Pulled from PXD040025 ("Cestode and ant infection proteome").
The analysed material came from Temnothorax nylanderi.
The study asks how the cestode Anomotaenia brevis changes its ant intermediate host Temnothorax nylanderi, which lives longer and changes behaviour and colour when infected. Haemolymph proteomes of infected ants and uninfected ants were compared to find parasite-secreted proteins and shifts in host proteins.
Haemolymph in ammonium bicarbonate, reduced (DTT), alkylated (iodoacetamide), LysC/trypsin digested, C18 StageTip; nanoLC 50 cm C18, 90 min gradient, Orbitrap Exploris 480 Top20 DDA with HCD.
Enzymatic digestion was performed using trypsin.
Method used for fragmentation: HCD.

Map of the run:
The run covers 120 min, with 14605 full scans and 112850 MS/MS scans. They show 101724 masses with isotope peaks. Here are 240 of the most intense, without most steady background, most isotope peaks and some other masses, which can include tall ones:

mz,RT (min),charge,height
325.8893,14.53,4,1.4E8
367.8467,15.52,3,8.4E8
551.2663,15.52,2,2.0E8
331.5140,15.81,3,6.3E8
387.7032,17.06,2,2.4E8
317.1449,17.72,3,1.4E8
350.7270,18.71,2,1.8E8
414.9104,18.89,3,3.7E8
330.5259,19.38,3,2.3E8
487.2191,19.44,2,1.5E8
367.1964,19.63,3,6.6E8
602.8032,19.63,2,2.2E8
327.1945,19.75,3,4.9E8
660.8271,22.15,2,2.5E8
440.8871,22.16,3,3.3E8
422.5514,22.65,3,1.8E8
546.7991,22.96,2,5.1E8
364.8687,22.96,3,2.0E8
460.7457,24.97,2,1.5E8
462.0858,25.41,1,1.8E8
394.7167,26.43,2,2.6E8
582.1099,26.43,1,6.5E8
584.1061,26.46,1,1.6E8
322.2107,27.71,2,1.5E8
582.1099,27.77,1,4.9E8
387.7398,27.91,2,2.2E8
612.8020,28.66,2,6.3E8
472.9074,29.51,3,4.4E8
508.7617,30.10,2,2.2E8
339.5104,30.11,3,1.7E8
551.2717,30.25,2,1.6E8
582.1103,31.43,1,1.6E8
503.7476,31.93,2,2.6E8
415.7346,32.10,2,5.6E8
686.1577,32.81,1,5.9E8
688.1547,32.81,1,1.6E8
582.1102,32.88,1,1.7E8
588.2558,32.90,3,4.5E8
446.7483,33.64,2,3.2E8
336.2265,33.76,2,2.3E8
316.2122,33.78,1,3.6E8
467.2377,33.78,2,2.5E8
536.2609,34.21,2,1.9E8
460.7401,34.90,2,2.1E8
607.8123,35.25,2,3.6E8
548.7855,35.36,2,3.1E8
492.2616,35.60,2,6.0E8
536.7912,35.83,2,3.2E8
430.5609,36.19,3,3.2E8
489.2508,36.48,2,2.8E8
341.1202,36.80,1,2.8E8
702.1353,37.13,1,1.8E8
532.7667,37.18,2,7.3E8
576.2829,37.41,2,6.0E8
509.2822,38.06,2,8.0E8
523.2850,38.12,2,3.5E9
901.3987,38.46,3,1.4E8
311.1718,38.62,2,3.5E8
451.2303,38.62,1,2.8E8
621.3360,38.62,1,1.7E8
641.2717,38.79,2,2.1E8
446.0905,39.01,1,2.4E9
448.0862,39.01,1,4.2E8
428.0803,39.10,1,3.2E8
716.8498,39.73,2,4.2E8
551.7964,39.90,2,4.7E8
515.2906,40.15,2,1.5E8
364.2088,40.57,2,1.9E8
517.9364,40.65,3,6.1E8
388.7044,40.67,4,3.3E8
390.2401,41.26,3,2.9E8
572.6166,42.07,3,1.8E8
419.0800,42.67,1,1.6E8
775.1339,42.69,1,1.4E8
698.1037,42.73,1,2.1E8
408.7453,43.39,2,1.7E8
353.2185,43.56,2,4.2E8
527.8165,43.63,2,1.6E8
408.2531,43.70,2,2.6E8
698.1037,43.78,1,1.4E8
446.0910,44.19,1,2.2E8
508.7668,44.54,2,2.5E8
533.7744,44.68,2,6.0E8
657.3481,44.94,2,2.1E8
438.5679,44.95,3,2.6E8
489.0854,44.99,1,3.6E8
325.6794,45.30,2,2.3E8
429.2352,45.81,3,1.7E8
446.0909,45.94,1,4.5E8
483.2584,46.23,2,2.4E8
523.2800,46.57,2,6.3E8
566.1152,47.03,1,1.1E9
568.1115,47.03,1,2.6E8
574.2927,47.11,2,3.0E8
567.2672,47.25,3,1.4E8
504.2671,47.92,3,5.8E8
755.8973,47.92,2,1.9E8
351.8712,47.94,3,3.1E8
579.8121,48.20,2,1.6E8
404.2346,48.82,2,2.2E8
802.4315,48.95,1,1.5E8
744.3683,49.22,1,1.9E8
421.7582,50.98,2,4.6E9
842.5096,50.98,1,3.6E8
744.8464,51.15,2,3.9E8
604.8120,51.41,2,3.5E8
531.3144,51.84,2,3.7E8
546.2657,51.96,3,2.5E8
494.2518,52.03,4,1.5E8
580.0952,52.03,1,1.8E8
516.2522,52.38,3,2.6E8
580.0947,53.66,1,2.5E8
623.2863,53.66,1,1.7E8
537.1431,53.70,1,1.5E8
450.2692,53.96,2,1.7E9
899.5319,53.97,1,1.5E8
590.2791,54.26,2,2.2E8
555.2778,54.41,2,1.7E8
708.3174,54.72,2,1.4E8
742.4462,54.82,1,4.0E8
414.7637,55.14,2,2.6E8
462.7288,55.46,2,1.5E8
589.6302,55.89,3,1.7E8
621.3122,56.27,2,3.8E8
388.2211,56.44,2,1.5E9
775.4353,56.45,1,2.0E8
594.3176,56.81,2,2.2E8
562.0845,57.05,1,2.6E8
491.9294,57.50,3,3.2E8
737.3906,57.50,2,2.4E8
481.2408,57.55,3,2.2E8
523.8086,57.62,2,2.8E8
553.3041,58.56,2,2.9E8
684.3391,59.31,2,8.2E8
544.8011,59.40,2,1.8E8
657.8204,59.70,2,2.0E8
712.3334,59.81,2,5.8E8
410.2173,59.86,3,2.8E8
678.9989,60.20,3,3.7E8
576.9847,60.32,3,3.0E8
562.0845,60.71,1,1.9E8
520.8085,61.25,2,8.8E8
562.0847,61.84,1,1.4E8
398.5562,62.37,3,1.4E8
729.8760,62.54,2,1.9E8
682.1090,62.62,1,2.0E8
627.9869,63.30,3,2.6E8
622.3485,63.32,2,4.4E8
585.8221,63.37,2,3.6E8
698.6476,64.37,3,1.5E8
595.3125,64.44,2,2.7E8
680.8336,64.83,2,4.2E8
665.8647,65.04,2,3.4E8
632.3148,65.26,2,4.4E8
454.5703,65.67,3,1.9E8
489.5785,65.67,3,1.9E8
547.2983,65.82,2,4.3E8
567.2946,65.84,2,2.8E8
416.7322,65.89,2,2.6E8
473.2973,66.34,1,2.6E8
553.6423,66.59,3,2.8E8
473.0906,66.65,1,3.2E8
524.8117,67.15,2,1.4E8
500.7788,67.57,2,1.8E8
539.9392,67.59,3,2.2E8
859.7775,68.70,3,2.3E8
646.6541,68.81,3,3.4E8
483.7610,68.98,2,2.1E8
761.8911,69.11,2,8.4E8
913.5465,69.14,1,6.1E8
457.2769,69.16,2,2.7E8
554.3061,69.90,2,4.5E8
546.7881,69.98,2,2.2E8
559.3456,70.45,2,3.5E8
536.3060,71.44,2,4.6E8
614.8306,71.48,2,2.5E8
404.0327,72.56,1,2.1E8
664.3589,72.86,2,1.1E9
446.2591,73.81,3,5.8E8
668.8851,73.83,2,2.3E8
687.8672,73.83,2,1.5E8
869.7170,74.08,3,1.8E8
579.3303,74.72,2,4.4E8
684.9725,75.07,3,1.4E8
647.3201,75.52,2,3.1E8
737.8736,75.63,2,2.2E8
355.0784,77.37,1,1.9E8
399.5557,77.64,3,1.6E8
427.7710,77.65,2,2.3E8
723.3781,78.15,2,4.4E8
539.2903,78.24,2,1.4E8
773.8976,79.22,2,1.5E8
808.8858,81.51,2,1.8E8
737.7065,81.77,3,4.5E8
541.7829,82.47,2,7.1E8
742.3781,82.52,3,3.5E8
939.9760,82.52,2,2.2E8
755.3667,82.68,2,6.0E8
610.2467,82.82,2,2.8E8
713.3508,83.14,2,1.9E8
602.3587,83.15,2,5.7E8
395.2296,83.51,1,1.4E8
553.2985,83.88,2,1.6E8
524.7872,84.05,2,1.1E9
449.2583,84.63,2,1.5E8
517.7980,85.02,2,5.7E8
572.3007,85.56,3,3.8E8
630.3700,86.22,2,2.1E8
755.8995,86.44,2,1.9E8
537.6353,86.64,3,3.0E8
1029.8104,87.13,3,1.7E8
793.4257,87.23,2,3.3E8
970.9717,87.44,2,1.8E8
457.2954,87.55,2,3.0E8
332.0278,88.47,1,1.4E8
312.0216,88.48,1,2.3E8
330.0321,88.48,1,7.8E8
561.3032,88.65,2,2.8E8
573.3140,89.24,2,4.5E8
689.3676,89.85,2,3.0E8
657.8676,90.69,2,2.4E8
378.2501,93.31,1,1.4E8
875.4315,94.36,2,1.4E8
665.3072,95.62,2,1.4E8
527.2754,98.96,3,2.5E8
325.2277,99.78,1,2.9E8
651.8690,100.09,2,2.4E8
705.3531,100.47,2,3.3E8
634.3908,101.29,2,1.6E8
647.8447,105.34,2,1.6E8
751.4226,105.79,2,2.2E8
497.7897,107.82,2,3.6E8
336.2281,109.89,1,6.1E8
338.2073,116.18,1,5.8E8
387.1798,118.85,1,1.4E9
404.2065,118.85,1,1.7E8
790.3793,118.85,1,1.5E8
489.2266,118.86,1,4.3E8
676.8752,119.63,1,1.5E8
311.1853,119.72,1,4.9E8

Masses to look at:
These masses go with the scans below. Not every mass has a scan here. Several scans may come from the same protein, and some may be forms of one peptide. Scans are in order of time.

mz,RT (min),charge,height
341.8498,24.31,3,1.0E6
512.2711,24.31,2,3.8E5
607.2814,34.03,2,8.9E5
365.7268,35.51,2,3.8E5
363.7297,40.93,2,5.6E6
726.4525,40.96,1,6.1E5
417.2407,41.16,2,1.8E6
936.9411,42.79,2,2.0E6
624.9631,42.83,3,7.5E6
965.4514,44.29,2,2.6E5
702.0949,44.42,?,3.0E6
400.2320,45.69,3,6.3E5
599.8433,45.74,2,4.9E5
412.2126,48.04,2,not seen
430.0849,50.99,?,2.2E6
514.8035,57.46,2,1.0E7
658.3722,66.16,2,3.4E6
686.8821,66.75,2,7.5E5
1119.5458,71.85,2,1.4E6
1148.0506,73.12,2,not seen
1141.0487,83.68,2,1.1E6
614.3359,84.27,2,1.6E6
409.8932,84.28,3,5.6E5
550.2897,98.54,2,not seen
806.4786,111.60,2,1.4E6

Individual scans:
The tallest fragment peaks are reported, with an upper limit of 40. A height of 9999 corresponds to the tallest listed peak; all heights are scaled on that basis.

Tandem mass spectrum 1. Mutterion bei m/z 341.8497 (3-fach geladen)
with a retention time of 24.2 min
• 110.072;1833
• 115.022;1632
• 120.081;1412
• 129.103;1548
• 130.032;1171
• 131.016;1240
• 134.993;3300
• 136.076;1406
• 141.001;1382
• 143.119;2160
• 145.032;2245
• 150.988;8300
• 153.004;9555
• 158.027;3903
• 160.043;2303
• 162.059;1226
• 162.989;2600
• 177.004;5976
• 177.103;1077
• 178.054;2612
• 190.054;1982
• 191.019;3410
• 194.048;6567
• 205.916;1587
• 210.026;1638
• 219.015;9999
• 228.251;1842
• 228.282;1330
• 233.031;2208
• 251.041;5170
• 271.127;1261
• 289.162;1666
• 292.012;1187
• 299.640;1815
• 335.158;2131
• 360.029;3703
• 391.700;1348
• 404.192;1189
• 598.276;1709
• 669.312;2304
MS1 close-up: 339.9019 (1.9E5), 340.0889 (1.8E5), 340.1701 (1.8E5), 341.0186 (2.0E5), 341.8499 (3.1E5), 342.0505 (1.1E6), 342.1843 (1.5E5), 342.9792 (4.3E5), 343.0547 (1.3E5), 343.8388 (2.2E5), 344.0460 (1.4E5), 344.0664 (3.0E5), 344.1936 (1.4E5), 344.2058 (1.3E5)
Peptide candidates:
#1 AGILAGHDNR [0.90]
Protein: Guanine nucleotide-binding protein G(I)/G(S)/G(T) subunit beta-1 (LOC112458288, A0A6J1Q601, Temnothorax curvispinosus)
Fragment annotation: {"669.312": "y6", "335.158": "y6(2+)", "110.072": "imm. H", "299.640": "y5(2+)", "598.276": "y5", "289.162": "y2", "391.700": "y7(2+)", "271.127": "y4(2+)", "404.192": "y3"}

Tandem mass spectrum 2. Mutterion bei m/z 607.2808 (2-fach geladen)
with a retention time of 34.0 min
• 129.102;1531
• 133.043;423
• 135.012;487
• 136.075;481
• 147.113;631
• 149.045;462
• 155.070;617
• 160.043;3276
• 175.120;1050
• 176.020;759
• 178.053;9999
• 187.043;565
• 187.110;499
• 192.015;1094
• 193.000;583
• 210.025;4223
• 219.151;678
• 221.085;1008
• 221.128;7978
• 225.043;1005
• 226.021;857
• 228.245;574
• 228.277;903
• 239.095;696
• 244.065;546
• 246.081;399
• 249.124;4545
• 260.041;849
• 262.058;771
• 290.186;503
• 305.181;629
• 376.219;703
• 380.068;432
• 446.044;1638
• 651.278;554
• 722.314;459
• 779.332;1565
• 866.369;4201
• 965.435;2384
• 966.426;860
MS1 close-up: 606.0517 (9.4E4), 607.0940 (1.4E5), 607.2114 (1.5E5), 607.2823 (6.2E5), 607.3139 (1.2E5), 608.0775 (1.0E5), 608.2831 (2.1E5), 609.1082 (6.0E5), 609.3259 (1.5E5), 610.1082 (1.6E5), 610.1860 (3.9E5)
Peptide candidates:
#1 TFVSGAC(cam)DASAK [0.99]
Protein: Guanine nucleotide-binding protein G(I)/G(S)/G(T) subunit beta-1 (LOC112458288, A0A6J1Q601, Temnothorax curvispinosus)
Fragment annotation: {"221.128": "a2", "249.124": "b2", "866.369": "y9", "965.435": "y10", "779.332": "y8", "129.102": "y1-H2O", "376.219": "y4", "147.113": "y1", "305.181": "y3", "651.278": "y6", "722.314": "y7", "133.043": "imm. C(cam)"}

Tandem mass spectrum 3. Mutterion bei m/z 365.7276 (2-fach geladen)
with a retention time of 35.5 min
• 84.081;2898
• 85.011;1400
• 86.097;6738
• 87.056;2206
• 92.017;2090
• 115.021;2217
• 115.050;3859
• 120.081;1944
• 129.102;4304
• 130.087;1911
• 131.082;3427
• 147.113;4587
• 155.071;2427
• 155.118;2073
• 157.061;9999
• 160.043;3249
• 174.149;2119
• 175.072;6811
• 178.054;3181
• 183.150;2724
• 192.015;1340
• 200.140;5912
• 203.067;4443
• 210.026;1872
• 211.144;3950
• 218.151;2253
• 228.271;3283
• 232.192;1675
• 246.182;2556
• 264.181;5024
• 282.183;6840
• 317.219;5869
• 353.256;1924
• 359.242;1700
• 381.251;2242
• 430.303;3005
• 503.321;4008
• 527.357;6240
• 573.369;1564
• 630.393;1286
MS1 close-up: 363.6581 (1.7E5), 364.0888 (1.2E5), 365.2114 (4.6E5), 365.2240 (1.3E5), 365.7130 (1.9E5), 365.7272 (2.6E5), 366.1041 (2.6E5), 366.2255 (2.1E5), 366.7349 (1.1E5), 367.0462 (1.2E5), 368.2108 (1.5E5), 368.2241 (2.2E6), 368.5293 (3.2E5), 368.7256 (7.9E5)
Peptide candidates:
#1 NISVVAK [0.80]
Protein: PCI domain-containing protein (DBV15_09339, A0A4S2L058, Temnothorax longispinosus), if the peptide is right
Fragment annotation: {"86.097": "imm. L/I", "200.140": "a2", "317.219": "y3", "147.113": "y1", "129.102": "y1-H2O", "503.321": "y5", "84.081": "imm. K-NH3", "218.151": "y2", "87.056": "a1", "130.087": "y1-NH3"}

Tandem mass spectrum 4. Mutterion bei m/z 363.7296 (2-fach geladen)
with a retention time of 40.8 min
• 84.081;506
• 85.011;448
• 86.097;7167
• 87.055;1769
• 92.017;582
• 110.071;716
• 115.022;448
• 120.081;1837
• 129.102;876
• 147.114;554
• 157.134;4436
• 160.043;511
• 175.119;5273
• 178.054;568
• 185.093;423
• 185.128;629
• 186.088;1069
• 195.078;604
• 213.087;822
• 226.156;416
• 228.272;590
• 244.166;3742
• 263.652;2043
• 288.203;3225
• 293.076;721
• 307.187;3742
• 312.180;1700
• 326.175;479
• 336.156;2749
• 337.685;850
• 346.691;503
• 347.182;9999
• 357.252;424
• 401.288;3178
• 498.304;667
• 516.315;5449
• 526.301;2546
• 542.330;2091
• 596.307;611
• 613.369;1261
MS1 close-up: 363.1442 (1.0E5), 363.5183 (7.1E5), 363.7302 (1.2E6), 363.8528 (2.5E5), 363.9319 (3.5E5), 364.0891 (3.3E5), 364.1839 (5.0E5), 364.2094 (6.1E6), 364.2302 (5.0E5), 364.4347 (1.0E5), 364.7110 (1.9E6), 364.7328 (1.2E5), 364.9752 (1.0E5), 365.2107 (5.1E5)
Peptide candidates:
#1 AIANLPK [0.95]
Protein: Uncharacterized protein LOC112465177 (LOC112465177, A0A6J1R2M7, Temnothorax curvispinosus)
Fragment annotation: {"86.097": "imm. L/I", "157.134": "a2", "244.166": "y2", "542.330": "y5", "87.055": "imm. N", "129.102": "y1-H2O", "185.128": "b2", "147.114": "y1", "84.081": "imm. K-NH3", "357.252": "y3", "226.156": "y2-H2O"}

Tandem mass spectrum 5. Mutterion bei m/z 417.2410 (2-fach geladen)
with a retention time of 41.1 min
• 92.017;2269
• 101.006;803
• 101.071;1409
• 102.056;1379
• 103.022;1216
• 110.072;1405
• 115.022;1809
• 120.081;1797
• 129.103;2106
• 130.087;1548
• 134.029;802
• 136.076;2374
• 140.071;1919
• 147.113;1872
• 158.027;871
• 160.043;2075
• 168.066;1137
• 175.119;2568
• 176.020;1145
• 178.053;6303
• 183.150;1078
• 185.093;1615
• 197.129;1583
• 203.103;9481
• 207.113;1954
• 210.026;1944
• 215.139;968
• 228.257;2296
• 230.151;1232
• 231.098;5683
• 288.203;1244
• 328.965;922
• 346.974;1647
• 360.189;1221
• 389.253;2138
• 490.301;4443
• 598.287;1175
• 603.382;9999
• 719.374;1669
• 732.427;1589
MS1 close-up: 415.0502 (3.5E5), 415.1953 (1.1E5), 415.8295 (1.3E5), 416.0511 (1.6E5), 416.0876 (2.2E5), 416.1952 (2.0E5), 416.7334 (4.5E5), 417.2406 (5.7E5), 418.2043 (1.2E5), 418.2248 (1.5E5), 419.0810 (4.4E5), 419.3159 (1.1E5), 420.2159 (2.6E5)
Peptide candidates:
#1 TELTTLR [0.99]
Protein: Large ribosomal subunit protein uL29 (LOC112455102, A0A6J1PUP1, Temnothorax curvispinosus)
Fragment annotation: {"603.382": "y5", "203.103": "a2", "231.098": "b2", "490.301": "y4", "175.119": "y1", "389.253": "y3", "732.427": "y6", "197.129": "internal LT-H2O", "102.056": "imm. E", "288.203": "y2", "215.139": "internal LT"}

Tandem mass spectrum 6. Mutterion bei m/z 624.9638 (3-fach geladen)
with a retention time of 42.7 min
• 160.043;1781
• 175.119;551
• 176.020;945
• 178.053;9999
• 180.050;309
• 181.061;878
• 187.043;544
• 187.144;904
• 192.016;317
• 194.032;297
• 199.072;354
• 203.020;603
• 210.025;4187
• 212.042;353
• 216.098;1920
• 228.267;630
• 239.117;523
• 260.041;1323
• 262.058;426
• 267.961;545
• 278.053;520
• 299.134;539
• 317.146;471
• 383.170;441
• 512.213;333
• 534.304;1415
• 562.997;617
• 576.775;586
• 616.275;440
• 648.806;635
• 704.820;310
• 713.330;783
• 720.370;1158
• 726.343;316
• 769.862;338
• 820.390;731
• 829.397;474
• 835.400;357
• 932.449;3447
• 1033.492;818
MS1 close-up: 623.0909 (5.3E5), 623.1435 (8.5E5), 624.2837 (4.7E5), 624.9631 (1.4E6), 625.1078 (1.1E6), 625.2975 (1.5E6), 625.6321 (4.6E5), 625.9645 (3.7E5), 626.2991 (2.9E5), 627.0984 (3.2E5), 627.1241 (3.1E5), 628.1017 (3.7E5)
Peptide candidates:
#1 SQTIESGHTPDGEPYVR [0.99]
Protein: Uncharacterized protein LOC112465177 (LOC112465177, A0A6J1R2M7, Temnothorax curvispinosus)
Fragment annotation: {"932.449": "y8", "216.098": "b2", "534.304": "y4", "720.370": "y6", "1033.492": "y9", "713.330": "y13-H2O(2+)", "820.390": "y15-H2O(2+)", "648.806": "y12-H2O(2+)", "576.775": "y10-H2O(2+)", "175.119": "y1", "299.134": "b3-H2O", "829.397": "y15(2+)", "317.146": "b3", "383.170": "internal SGHT", "835.400": "y7", "199.072": "b2-NH3", "769.862": "y14-H2O(2+)"}

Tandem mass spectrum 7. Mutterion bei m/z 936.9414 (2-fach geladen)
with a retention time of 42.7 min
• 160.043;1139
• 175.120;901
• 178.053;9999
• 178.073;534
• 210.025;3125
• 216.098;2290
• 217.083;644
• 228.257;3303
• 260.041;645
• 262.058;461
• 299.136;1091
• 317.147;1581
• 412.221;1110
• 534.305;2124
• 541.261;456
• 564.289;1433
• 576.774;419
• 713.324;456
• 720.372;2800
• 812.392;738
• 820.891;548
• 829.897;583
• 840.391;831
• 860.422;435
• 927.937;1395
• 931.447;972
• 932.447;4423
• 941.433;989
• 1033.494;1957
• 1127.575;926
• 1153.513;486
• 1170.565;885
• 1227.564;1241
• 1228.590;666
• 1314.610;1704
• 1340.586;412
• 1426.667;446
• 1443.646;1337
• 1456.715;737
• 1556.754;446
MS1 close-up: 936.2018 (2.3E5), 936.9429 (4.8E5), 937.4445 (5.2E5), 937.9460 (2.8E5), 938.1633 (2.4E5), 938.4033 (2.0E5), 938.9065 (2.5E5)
Same neutral mass as scan 6, in a different charge state and at about the same time. The peaks in common include scan 6's b2, b3, y1, y4, y6, y8 and y9.
Peptide candidates:
#1 SQTIESGHTPDGEPYVR [0.99]
Protein: Uncharacterized protein LOC112465177 (LOC112465177, A0A6J1R2M7, Temnothorax curvispinosus)
Fragment annotation: {"932.447": "y8", "720.372": "y6", "216.098": "b2", "534.305": "y4", "1033.494": "y9", "1314.610": "y12", "317.147": "b3", "927.937": "precursor-H2O(2+)", "1443.646": "y13", "1227.564": "y11", "412.221": "b4-H2O", "299.136": "b3-H2O", "941.433": "b9", "175.120": "y1", "1170.565": "y10", "840.391": "b8", "812.392": "a8", "217.083": "internal ES", "820.891": "y15-NH3(2+)", "1153.513": "b11", "713.324": "y13-H2O(2+)", "541.261": "b5-H2O", "1556.754": "y14", "576.774": "y10-H2O(2+)"}

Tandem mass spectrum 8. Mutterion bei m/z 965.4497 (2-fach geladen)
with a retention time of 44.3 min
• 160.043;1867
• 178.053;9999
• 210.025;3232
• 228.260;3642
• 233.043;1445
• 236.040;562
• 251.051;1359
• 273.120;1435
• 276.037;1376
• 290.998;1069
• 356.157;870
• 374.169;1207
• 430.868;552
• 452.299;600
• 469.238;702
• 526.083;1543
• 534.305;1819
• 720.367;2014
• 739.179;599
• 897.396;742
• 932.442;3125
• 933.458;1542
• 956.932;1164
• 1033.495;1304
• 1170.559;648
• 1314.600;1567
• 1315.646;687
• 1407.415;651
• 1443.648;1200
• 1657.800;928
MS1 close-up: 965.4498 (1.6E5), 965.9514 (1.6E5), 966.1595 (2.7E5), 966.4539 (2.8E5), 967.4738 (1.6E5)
Relative to scan 6, the neutral mass is about 57.02 Da heavier. The peaks in common include that scan's y4, y6, y8 and y9. Shifted by that mass: that scan's b2 to 273.120, b3 to 374.169.
Peptide candidates:
#1 (cam)-SQTIESGHTPDGEPYVR [0.65]
Protein: Uncharacterized protein LOC112465177 (LOC112465177, A0A6J1R2M7, Temnothorax curvispinosus), if the peptide is right
Fragment annotation: {"932.442": "y8", "720.367": "y6", "534.305": "y4", "1314.600": "y12", "273.120": "b2", "1033.495": "y9", "374.169": "b3", "1443.648": "y13", "956.932": "precursor-NH3(2+)", "1657.800": "y15", "356.157": "b3-H2O", "897.396": "b8", "469.238": "b4-H2O", "1170.559": "y10"}

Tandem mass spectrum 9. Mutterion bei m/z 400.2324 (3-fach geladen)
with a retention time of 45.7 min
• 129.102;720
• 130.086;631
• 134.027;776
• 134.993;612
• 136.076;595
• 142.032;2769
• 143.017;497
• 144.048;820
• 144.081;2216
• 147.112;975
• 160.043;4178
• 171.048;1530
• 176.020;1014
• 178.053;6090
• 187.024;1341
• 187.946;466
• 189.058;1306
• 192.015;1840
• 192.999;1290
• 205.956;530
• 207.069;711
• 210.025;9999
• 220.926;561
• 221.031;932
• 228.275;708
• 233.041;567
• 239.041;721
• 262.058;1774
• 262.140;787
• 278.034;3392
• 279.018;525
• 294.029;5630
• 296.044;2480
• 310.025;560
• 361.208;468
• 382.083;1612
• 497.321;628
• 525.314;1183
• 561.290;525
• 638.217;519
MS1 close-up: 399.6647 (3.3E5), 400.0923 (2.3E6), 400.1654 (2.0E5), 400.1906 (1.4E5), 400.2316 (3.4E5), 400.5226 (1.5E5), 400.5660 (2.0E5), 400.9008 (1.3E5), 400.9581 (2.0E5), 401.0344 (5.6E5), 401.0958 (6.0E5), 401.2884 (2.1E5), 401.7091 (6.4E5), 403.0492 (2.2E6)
Peptide candidates:
#1 SLRPALAEVDK [0.85]
Protein: Uncharacterized protein LOC112465177 (LOC112465177, A0A6J1R2M7, Temnothorax curvispinosus)
Fragment annotation: {"525.314": "b5", "147.112": "y1", "262.140": "y2", "129.102": "y1-H2O", "130.086": "y1-NH3", "497.321": "a5", "561.290": "y5", "361.208": "y3"}

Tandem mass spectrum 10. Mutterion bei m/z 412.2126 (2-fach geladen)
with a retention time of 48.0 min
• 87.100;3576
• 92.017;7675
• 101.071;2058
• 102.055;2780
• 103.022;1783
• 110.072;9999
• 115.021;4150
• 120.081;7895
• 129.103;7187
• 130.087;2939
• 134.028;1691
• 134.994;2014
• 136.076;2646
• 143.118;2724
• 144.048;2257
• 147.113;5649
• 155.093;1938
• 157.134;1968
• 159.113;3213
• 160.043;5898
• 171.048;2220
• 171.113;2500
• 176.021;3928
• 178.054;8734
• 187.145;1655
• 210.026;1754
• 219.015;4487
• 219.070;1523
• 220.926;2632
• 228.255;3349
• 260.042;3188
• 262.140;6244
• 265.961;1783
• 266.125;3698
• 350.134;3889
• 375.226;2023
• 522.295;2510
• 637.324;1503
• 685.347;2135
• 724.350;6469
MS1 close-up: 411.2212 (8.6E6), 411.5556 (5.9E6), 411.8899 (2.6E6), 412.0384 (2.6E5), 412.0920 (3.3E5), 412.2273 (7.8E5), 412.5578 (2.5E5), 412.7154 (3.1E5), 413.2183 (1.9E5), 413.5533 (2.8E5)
Peptide candidates:
#1 VSDFLDK [0.99]
Protein: PCI domain-containing protein (DBV15_09339, A0A4S2L058, Temnothorax longispinosus)
Fragment annotation: {"120.081": "imm. F", "129.103": "y1-H2O", "724.350": "y6", "262.140": "y2", "147.113": "y1", "350.134": "internal SDF", "159.113": "a2", "130.087": "y1-NH3", "522.295": "y4", "375.226": "y3", "637.324": "y5"}

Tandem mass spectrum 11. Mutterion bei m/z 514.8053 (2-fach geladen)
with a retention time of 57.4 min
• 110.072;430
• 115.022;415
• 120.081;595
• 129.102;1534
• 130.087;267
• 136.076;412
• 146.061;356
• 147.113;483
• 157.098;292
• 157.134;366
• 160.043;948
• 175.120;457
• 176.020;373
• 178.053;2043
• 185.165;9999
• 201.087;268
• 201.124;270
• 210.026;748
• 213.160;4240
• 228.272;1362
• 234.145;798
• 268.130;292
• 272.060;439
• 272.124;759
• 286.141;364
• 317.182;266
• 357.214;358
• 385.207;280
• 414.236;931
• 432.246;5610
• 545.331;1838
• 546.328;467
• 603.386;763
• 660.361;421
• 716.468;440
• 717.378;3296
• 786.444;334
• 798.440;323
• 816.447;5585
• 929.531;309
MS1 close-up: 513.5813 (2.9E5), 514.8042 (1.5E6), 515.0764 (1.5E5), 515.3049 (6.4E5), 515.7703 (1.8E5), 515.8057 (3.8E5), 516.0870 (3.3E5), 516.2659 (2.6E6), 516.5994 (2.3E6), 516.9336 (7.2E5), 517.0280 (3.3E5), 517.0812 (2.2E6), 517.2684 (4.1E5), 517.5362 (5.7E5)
Peptide candidates:
#1 VIVGDLPTSK [0.99]
Protein: 3-hydroxyacyl-CoA dehydrogenase type-2 (DBV15_02979, A0A4V3S7K9, Temnothorax longispinosus)
Fragment annotation: {"185.165": "a2", "432.246": "y4", "816.447": "y8", "213.160": "b2", "717.378": "y7", "545.331": "y5", "129.102": "y1-H2O", "414.236": "y4-H2O", "234.145": "y2", "272.124": "internal VGD", "147.113": "y1", "660.361": "y6", "286.141": "internal GDL", "798.440": "y8-H2O", "929.531": "y9", "157.098": "internal VG", "385.207": "internal IVGD", "130.087": "y1-NH3", "317.182": "y3-H2O"}

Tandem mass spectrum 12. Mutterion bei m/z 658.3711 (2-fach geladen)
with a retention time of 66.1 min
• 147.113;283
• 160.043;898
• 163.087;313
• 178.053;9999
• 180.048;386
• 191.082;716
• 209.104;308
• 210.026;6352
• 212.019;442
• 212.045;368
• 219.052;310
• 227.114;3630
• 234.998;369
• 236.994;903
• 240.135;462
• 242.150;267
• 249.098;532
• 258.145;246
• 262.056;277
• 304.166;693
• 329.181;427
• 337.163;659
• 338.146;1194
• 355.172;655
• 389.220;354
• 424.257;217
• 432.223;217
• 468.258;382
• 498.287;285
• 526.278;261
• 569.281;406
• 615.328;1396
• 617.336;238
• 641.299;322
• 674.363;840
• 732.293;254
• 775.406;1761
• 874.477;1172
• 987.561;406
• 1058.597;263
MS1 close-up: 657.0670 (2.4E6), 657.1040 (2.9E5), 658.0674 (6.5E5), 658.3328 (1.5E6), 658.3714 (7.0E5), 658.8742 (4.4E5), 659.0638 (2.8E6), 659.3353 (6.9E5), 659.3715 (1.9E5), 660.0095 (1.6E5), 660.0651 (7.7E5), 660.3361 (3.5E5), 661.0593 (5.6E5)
Peptide candidates:
#1 GTVALVTGGASGLGR [0.90]
Protein: 3-hydroxyacyl-CoA dehydrogenase type-2 (DBV15_02979, A0A4V3S7K9, Temnothorax longispinosus)
Fragment annotation: {"775.406": "y9", "874.477": "y10", "674.363": "y8", "240.135": "b3-H2O", "329.181": "b4", "987.561": "y11", "1058.597": "y12", "258.145": "b3", "617.336": "y7", "424.257": "b5-H2O"}

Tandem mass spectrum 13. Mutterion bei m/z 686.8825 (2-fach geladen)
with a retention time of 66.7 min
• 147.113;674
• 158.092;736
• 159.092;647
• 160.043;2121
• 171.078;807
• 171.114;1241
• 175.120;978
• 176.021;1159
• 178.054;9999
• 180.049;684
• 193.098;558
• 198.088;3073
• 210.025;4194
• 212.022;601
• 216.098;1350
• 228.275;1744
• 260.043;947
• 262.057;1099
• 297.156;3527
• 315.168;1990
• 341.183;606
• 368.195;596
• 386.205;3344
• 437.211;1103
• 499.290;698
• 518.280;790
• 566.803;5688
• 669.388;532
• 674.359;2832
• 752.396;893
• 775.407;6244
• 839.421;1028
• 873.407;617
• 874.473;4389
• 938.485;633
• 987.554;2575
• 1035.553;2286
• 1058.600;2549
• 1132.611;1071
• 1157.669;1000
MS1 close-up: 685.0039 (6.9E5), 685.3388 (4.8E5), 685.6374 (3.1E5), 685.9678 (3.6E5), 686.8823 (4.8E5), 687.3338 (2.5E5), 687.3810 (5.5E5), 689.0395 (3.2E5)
Against scan 12, the neutral mass is about 57.02 Da heavier. Shared peaks include that scan's y8, y9, y10, y11 and y12. Shifted by that mass: that scan's b3 to 315.168, b4 to 386.205.
Peptide candidates:
#1 (cam)-GTVALVTGGASGLGR [0.55]
Protein: 3-hydroxyacyl-CoA dehydrogenase type-2 (DBV15_02979, A0A4V3S7K9, Temnothorax longispinosus), if the peptide is right
Fragment annotation: {"775.407": "y9", "874.473": "y10", "297.156": "b3-H2O", "386.205": "b4", "198.088": "b2-H2O", "674.359": "y8", "987.554": "y11", "1058.600": "y12", "315.168": "b3", "216.098": "b2", "171.114": "internal VA", "1157.669": "y13", "175.120": "y1", "158.092": "y1-NH3", "499.290": "b5", "368.195": "b4-H2O"}

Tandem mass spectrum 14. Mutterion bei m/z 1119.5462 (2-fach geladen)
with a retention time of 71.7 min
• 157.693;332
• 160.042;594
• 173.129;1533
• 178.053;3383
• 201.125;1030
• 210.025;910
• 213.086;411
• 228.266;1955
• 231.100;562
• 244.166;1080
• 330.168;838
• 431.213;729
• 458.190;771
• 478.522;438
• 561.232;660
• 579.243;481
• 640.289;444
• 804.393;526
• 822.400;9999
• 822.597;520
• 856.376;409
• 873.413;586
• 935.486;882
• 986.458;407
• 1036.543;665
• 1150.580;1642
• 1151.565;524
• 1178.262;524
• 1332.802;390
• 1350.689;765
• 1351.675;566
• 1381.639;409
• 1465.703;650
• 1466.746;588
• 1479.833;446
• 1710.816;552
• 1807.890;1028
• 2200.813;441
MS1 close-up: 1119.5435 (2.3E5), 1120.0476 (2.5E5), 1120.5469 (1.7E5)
Peptide candidates:
#1 SIETPSSADSINTIPGSSSYPK [0.99]
Protein: PCI domain-containing protein (DBV15_09339, A0A4S2L058, Temnothorax longispinosus)
Fragment annotation: {"822.400": "y8", "1150.580": "y11", "173.129": "a2", "244.166": "y2", "201.125": "b2", "1807.890": "y18", "935.486": "y9", "330.168": "b3", "458.190": "internal PSSAD", "1350.689": "y13", "431.213": "b4", "1036.543": "y10", "1465.703": "y14", "231.100": "internal ET", "1710.816": "y17", "804.393": "y8-H2O", "579.243": "internal PGSSSY", "213.086": "internal ET-H2O"}

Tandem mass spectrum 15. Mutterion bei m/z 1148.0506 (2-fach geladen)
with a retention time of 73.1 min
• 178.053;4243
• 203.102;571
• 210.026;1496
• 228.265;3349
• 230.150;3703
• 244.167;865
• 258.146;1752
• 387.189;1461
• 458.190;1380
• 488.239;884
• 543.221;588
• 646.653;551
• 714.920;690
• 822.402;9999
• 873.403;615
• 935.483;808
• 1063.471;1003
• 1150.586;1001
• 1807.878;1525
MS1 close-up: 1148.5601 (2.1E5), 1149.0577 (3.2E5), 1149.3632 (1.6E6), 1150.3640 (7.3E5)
Peptide candidates:
#1 (cam)-SIETPSSADSINTIPGSSSYPK [0.35]
Protein: PCI domain-containing protein (DBV15_09339, A0A4S2L058, Temnothorax longispinosus), if the peptide is right
Fragment annotation: {"822.402": "y8", "230.150": "a2", "258.146": "b2", "1807.878": "y18", "387.189": "b3", "458.190": "internal PSSAD", "1150.586": "y11", "488.239": "b4", "244.167": "y2", "935.483": "y9"}

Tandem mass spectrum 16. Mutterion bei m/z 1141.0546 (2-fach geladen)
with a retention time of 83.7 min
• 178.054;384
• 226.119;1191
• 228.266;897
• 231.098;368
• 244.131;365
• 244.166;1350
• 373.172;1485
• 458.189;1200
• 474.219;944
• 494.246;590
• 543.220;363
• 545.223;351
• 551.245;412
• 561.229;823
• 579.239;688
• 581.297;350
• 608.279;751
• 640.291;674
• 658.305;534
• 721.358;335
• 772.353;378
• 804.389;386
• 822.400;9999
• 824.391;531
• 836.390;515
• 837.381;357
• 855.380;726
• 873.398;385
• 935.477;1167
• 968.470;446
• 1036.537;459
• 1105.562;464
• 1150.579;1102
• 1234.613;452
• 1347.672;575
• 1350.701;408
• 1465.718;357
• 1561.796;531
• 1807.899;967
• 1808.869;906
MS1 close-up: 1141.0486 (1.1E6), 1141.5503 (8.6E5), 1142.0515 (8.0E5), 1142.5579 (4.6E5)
Against scan 14, this peptide measures about 43.02 Da heavier. Shared peaks include scan 14's y2, y8, y9, y10, y11, y13, y14 and y18. Shifted by that mass: scan 14's b4 to 474.219.
Peptide candidates:
#1 (carb)-SIETPSSADSINTIPGSSSYPK [0.90]
Protein: PCI domain-containing protein (DBV15_09339, A0A4S2L058, Temnothorax longispinosus)
Fragment annotation: {"822.400": "y8", "373.172": "b3", "244.166": "y2", "458.189": "internal PSSAD", "226.119": "b2-H2O", "935.477": "y9", "1150.579": "y11", "1807.899": "y18", "474.219": "b4", "579.239": "internal PGSSSY", "640.291": "b6-H2O", "658.305": "b6", "1036.537": "y10", "1350.701": "y13", "804.389": "y8-H2O", "231.098": "internal ET", "244.131": "b2", "1465.718": "y14", "545.223": "internal PSSADS", "581.297": "y5"}

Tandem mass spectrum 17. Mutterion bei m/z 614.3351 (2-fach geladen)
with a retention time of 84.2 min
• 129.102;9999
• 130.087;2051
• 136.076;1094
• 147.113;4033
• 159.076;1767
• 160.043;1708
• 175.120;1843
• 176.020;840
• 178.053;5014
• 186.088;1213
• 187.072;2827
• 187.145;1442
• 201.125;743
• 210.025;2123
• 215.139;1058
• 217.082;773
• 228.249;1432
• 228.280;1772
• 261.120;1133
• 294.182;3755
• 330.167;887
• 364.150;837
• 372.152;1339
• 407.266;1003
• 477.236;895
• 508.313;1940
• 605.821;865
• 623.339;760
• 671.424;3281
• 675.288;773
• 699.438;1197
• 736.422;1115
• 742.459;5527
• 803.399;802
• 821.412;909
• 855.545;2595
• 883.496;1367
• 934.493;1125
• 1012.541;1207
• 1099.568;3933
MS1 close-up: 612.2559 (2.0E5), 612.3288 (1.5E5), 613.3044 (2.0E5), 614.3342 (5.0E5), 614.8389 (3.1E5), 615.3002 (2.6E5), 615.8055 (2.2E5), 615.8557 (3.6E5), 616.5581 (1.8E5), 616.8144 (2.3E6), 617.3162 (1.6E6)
Peptide candidates:
#1 KSEFLDTLFK [0.99]
Protein: PCI domain-containing protein (DBV15_09339, A0A4S2L058, Temnothorax longispinosus)
Fragment annotation: {"129.102": "y1-H2O", "147.113": "y1", "1099.568": "y9", "294.182": "y2", "130.087": "y1-NH3", "508.313": "y4", "883.496": "y7", "1012.541": "y8", "934.493": "b8", "736.422": "y6", "407.266": "y3", "821.412": "b7", "477.236": "internal SEFL", "330.167": "internal LDT", "605.821": "precursor-NH3(2+)", "364.150": "internal SEF", "803.399": "b7-H2O", "623.339": "y5"}

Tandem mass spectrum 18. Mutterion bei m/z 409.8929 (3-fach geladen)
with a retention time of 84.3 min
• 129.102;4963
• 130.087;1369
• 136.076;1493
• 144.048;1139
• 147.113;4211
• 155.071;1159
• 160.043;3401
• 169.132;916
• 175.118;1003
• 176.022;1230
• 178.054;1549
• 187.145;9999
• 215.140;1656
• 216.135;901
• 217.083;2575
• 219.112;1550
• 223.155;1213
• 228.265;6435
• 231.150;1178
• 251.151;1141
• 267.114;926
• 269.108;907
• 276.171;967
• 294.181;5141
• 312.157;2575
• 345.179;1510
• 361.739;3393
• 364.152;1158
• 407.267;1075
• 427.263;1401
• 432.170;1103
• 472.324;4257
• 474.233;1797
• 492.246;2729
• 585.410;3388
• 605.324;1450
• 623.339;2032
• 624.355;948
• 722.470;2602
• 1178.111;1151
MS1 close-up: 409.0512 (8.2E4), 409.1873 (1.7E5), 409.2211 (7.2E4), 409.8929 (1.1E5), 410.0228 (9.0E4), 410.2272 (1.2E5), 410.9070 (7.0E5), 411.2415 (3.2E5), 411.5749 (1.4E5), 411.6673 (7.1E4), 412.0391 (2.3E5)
The same neutral mass as scan 17, at another charge and at about the same time. Recurring here: that scan's y1, y2, y3 and y5.
Peptide candidates:
#1 KSEFLDTLFK [0.99]
Protein: PCI domain-containing protein (DBV15_09339, A0A4S2L058, Temnothorax longispinosus)
Fragment annotation: {"294.181": "y2", "129.102": "y1-H2O", "147.113": "y1", "492.246": "b4", "623.339": "y5", "474.233": "b4-H2O", "345.179": "b3", "605.324": "b5", "130.087": "y1-NH3", "364.152": "internal SEF", "407.267": "y3", "276.171": "y2-H2O", "216.135": "b2"}

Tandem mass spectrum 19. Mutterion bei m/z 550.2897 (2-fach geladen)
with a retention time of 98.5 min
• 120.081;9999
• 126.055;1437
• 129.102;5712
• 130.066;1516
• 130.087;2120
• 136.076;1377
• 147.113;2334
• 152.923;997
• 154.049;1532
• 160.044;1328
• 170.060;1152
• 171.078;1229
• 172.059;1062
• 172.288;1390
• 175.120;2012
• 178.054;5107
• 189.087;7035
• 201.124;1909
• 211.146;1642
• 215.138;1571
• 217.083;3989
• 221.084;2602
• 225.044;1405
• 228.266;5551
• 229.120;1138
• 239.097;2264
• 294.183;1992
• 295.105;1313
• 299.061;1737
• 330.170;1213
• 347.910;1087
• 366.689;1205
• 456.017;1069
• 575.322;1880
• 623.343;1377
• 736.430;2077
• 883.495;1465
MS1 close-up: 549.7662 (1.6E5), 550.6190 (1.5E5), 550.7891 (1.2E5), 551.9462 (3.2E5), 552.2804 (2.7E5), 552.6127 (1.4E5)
Against scan 17, this peptide measures about 128.09 Da lighter. Shared peaks include that scan's y1, y2, y5, y6 and y7.
Peptide candidates:
#1 SEFLDTLFK [0.90]
Protein: PCI domain-containing protein (DBV15_09339, A0A4S2L058, Temnothorax longispinosus)
Fragment annotation: {"120.081": "imm. F", "189.087": "a2", "129.102": "y1-H2O", "217.083": "b2", "147.113": "y1", "130.087": "y1-NH3", "736.430": "y6", "294.183": "y2", "883.495": "y7", "623.343": "y5", "330.170": "internal LDT"}

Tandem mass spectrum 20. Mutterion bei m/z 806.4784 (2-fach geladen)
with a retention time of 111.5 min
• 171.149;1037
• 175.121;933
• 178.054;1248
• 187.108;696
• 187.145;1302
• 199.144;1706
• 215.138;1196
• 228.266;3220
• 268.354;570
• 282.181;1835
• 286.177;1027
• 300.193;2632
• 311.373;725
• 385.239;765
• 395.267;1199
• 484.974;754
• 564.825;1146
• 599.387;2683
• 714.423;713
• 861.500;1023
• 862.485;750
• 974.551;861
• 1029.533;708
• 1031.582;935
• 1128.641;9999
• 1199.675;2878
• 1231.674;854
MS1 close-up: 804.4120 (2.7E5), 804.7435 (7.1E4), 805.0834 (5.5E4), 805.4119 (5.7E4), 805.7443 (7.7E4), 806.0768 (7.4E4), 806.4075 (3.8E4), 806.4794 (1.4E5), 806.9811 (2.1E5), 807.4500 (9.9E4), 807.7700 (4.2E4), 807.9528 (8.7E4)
Peptide candidates:
#1 VVTIAPGLFDTPLLR [0.99]
Protein: 3-hydroxyacyl-CoA dehydrogenase type-2 (DBV15_02979, A0A4V3S7K9, Temnothorax longispinosus)
Fragment annotation: {"1128.641": "y10", "1199.675": "y11", "599.387": "y5", "300.193": "b3", "282.181": "b3-H2O", "199.144": "b2", "187.145": "internal TI-CO", "395.267": "b4-H2O", "215.138": "internal TI", "564.825": "y10(2+)", "171.149": "a2", "286.177": "internal TIA", "1031.582": "y9", "175.121": "y1", "974.551": "y8", "714.423": "y6"}

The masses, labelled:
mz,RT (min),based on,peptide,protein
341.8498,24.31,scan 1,AGILAGHDNR,Guanine nucleotide-binding protein G(I)/G(S)/G(T) subunit beta-1 (A0A6J1Q601)
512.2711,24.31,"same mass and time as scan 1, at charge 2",AGILAGHDNR,Guanine nucleotide-binding protein G(I)/G(S)/G(T) subunit beta-1 (A0A6J1Q601)
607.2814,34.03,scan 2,TFVSGAC(cam)DASAK,Guanine nucleotide-binding protein G(I)/G(S)/G(T) subunit beta-1 (A0A6J1Q601)
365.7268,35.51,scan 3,NISVVAK (uncertain),"PCI domain-containing protein (A0A4S2L058), if the peptide is right"
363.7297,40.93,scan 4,AIANLPK,Uncharacterized protein LOC112465177 (A0A6J1R2M7)
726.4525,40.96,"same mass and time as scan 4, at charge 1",AIANLPK,Uncharacterized protein LOC112465177 (A0A6J1R2M7)
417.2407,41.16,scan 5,TELTTLR,Large ribosomal subunit protein uL29 (A0A6J1PUP1)
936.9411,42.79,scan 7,SQTIESGHTPDGEPYVR,Uncharacterized protein LOC112465177 (A0A6J1R2M7)
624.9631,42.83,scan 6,SQTIESGHTPDGEPYVR,Uncharacterized protein LOC112465177 (A0A6J1R2M7)
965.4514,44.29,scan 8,(cam)-SQTIESGHTPDGEPYVR (uncertain),"Uncharacterized protein LOC112465177 (A0A6J1R2M7), if the peptide is right"
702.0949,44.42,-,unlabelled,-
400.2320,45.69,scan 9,SLRPALAEVDK,Uncharacterized protein LOC112465177 (A0A6J1R2M7)
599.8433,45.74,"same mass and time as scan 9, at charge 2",SLRPALAEVDK,Uncharacterized protein LOC112465177 (A0A6J1R2M7)
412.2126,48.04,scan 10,VSDFLDK,PCI domain-containing protein (A0A4S2L058)
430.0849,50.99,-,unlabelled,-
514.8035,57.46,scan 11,VIVGDLPTSK,3-hydroxyacyl-CoA dehydrogenase type-2 (A0A4V3S7K9)
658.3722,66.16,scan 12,GTVALVTGGASGLGR,3-hydroxyacyl-CoA dehydrogenase type-2 (A0A4V3S7K9)
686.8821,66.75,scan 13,(cam)-GTVALVTGGASGLGR (uncertain),"3-hydroxyacyl-CoA dehydrogenase type-2 (A0A4V3S7K9), if the peptide is right"
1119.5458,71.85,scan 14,SIETPSSADSINTIPGSSSYPK,PCI domain-containing protein (A0A4S2L058)
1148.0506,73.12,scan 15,(cam)-SIETPSSADSINTIPGSSSYPK (only a guess),"PCI domain-containing protein (A0A4S2L058), if the peptide is right"
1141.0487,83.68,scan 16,(carb)-SIETPSSADSINTIPGSSSYPK,PCI domain-containing protein (A0A4S2L058)
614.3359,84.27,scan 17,KSEFLDTLFK,PCI domain-containing protein (A0A4S2L058)
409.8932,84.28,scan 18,KSEFLDTLFK,PCI domain-containing protein (A0A4S2L058)
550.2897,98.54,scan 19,SEFLDTLFK,PCI domain-containing protein (A0A4S2L058)
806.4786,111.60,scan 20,VVTIAPGLFDTPLLR,3-hydroxyacyl-CoA dehydrogenase type-2 (A0A4V3S7K9)

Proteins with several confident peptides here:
- Scans 1 and 2: 2 peptides of Guanine nucleotide-binding protein G(I)/G(S)/G(T) subunit beta-1 (LOC112458288, A0A6J1Q601, Temnothorax curvispinosus). These scans cover residues 198-209 and 305-314 of its 340 residues.
- Scans 4, 6, 7 and 9: 3 peptides of Uncharacterized protein LOC112465177 (LOC112465177, A0A6J1R2M7, Temnothorax curvispinosus). These scans cover residues 60-77 and 106-122 of its 170 residues. Scan 8 may belong here too.
- Scans 10, 14, 16, 17, 18 and 19: 4 peptides of PCI domain-containing protein (DBV15_09339, A0A4S2L058, Temnothorax longispinosus). These scans cover residues 325-346, 407-416 and 458-464 of its 1282 residues. Scans 3 and 15 may belong here too.
- Scans 11, 12 and 20: 3 peptides of 3-hydroxyacyl-CoA dehydrogenase type-2 (DBV15_02979, A0A4V3S7K9, Temnothorax longispinosus). These scans cover residues 4-18, 31-40 and 188-202 of its 256 residues. Scan 13 may belong here too.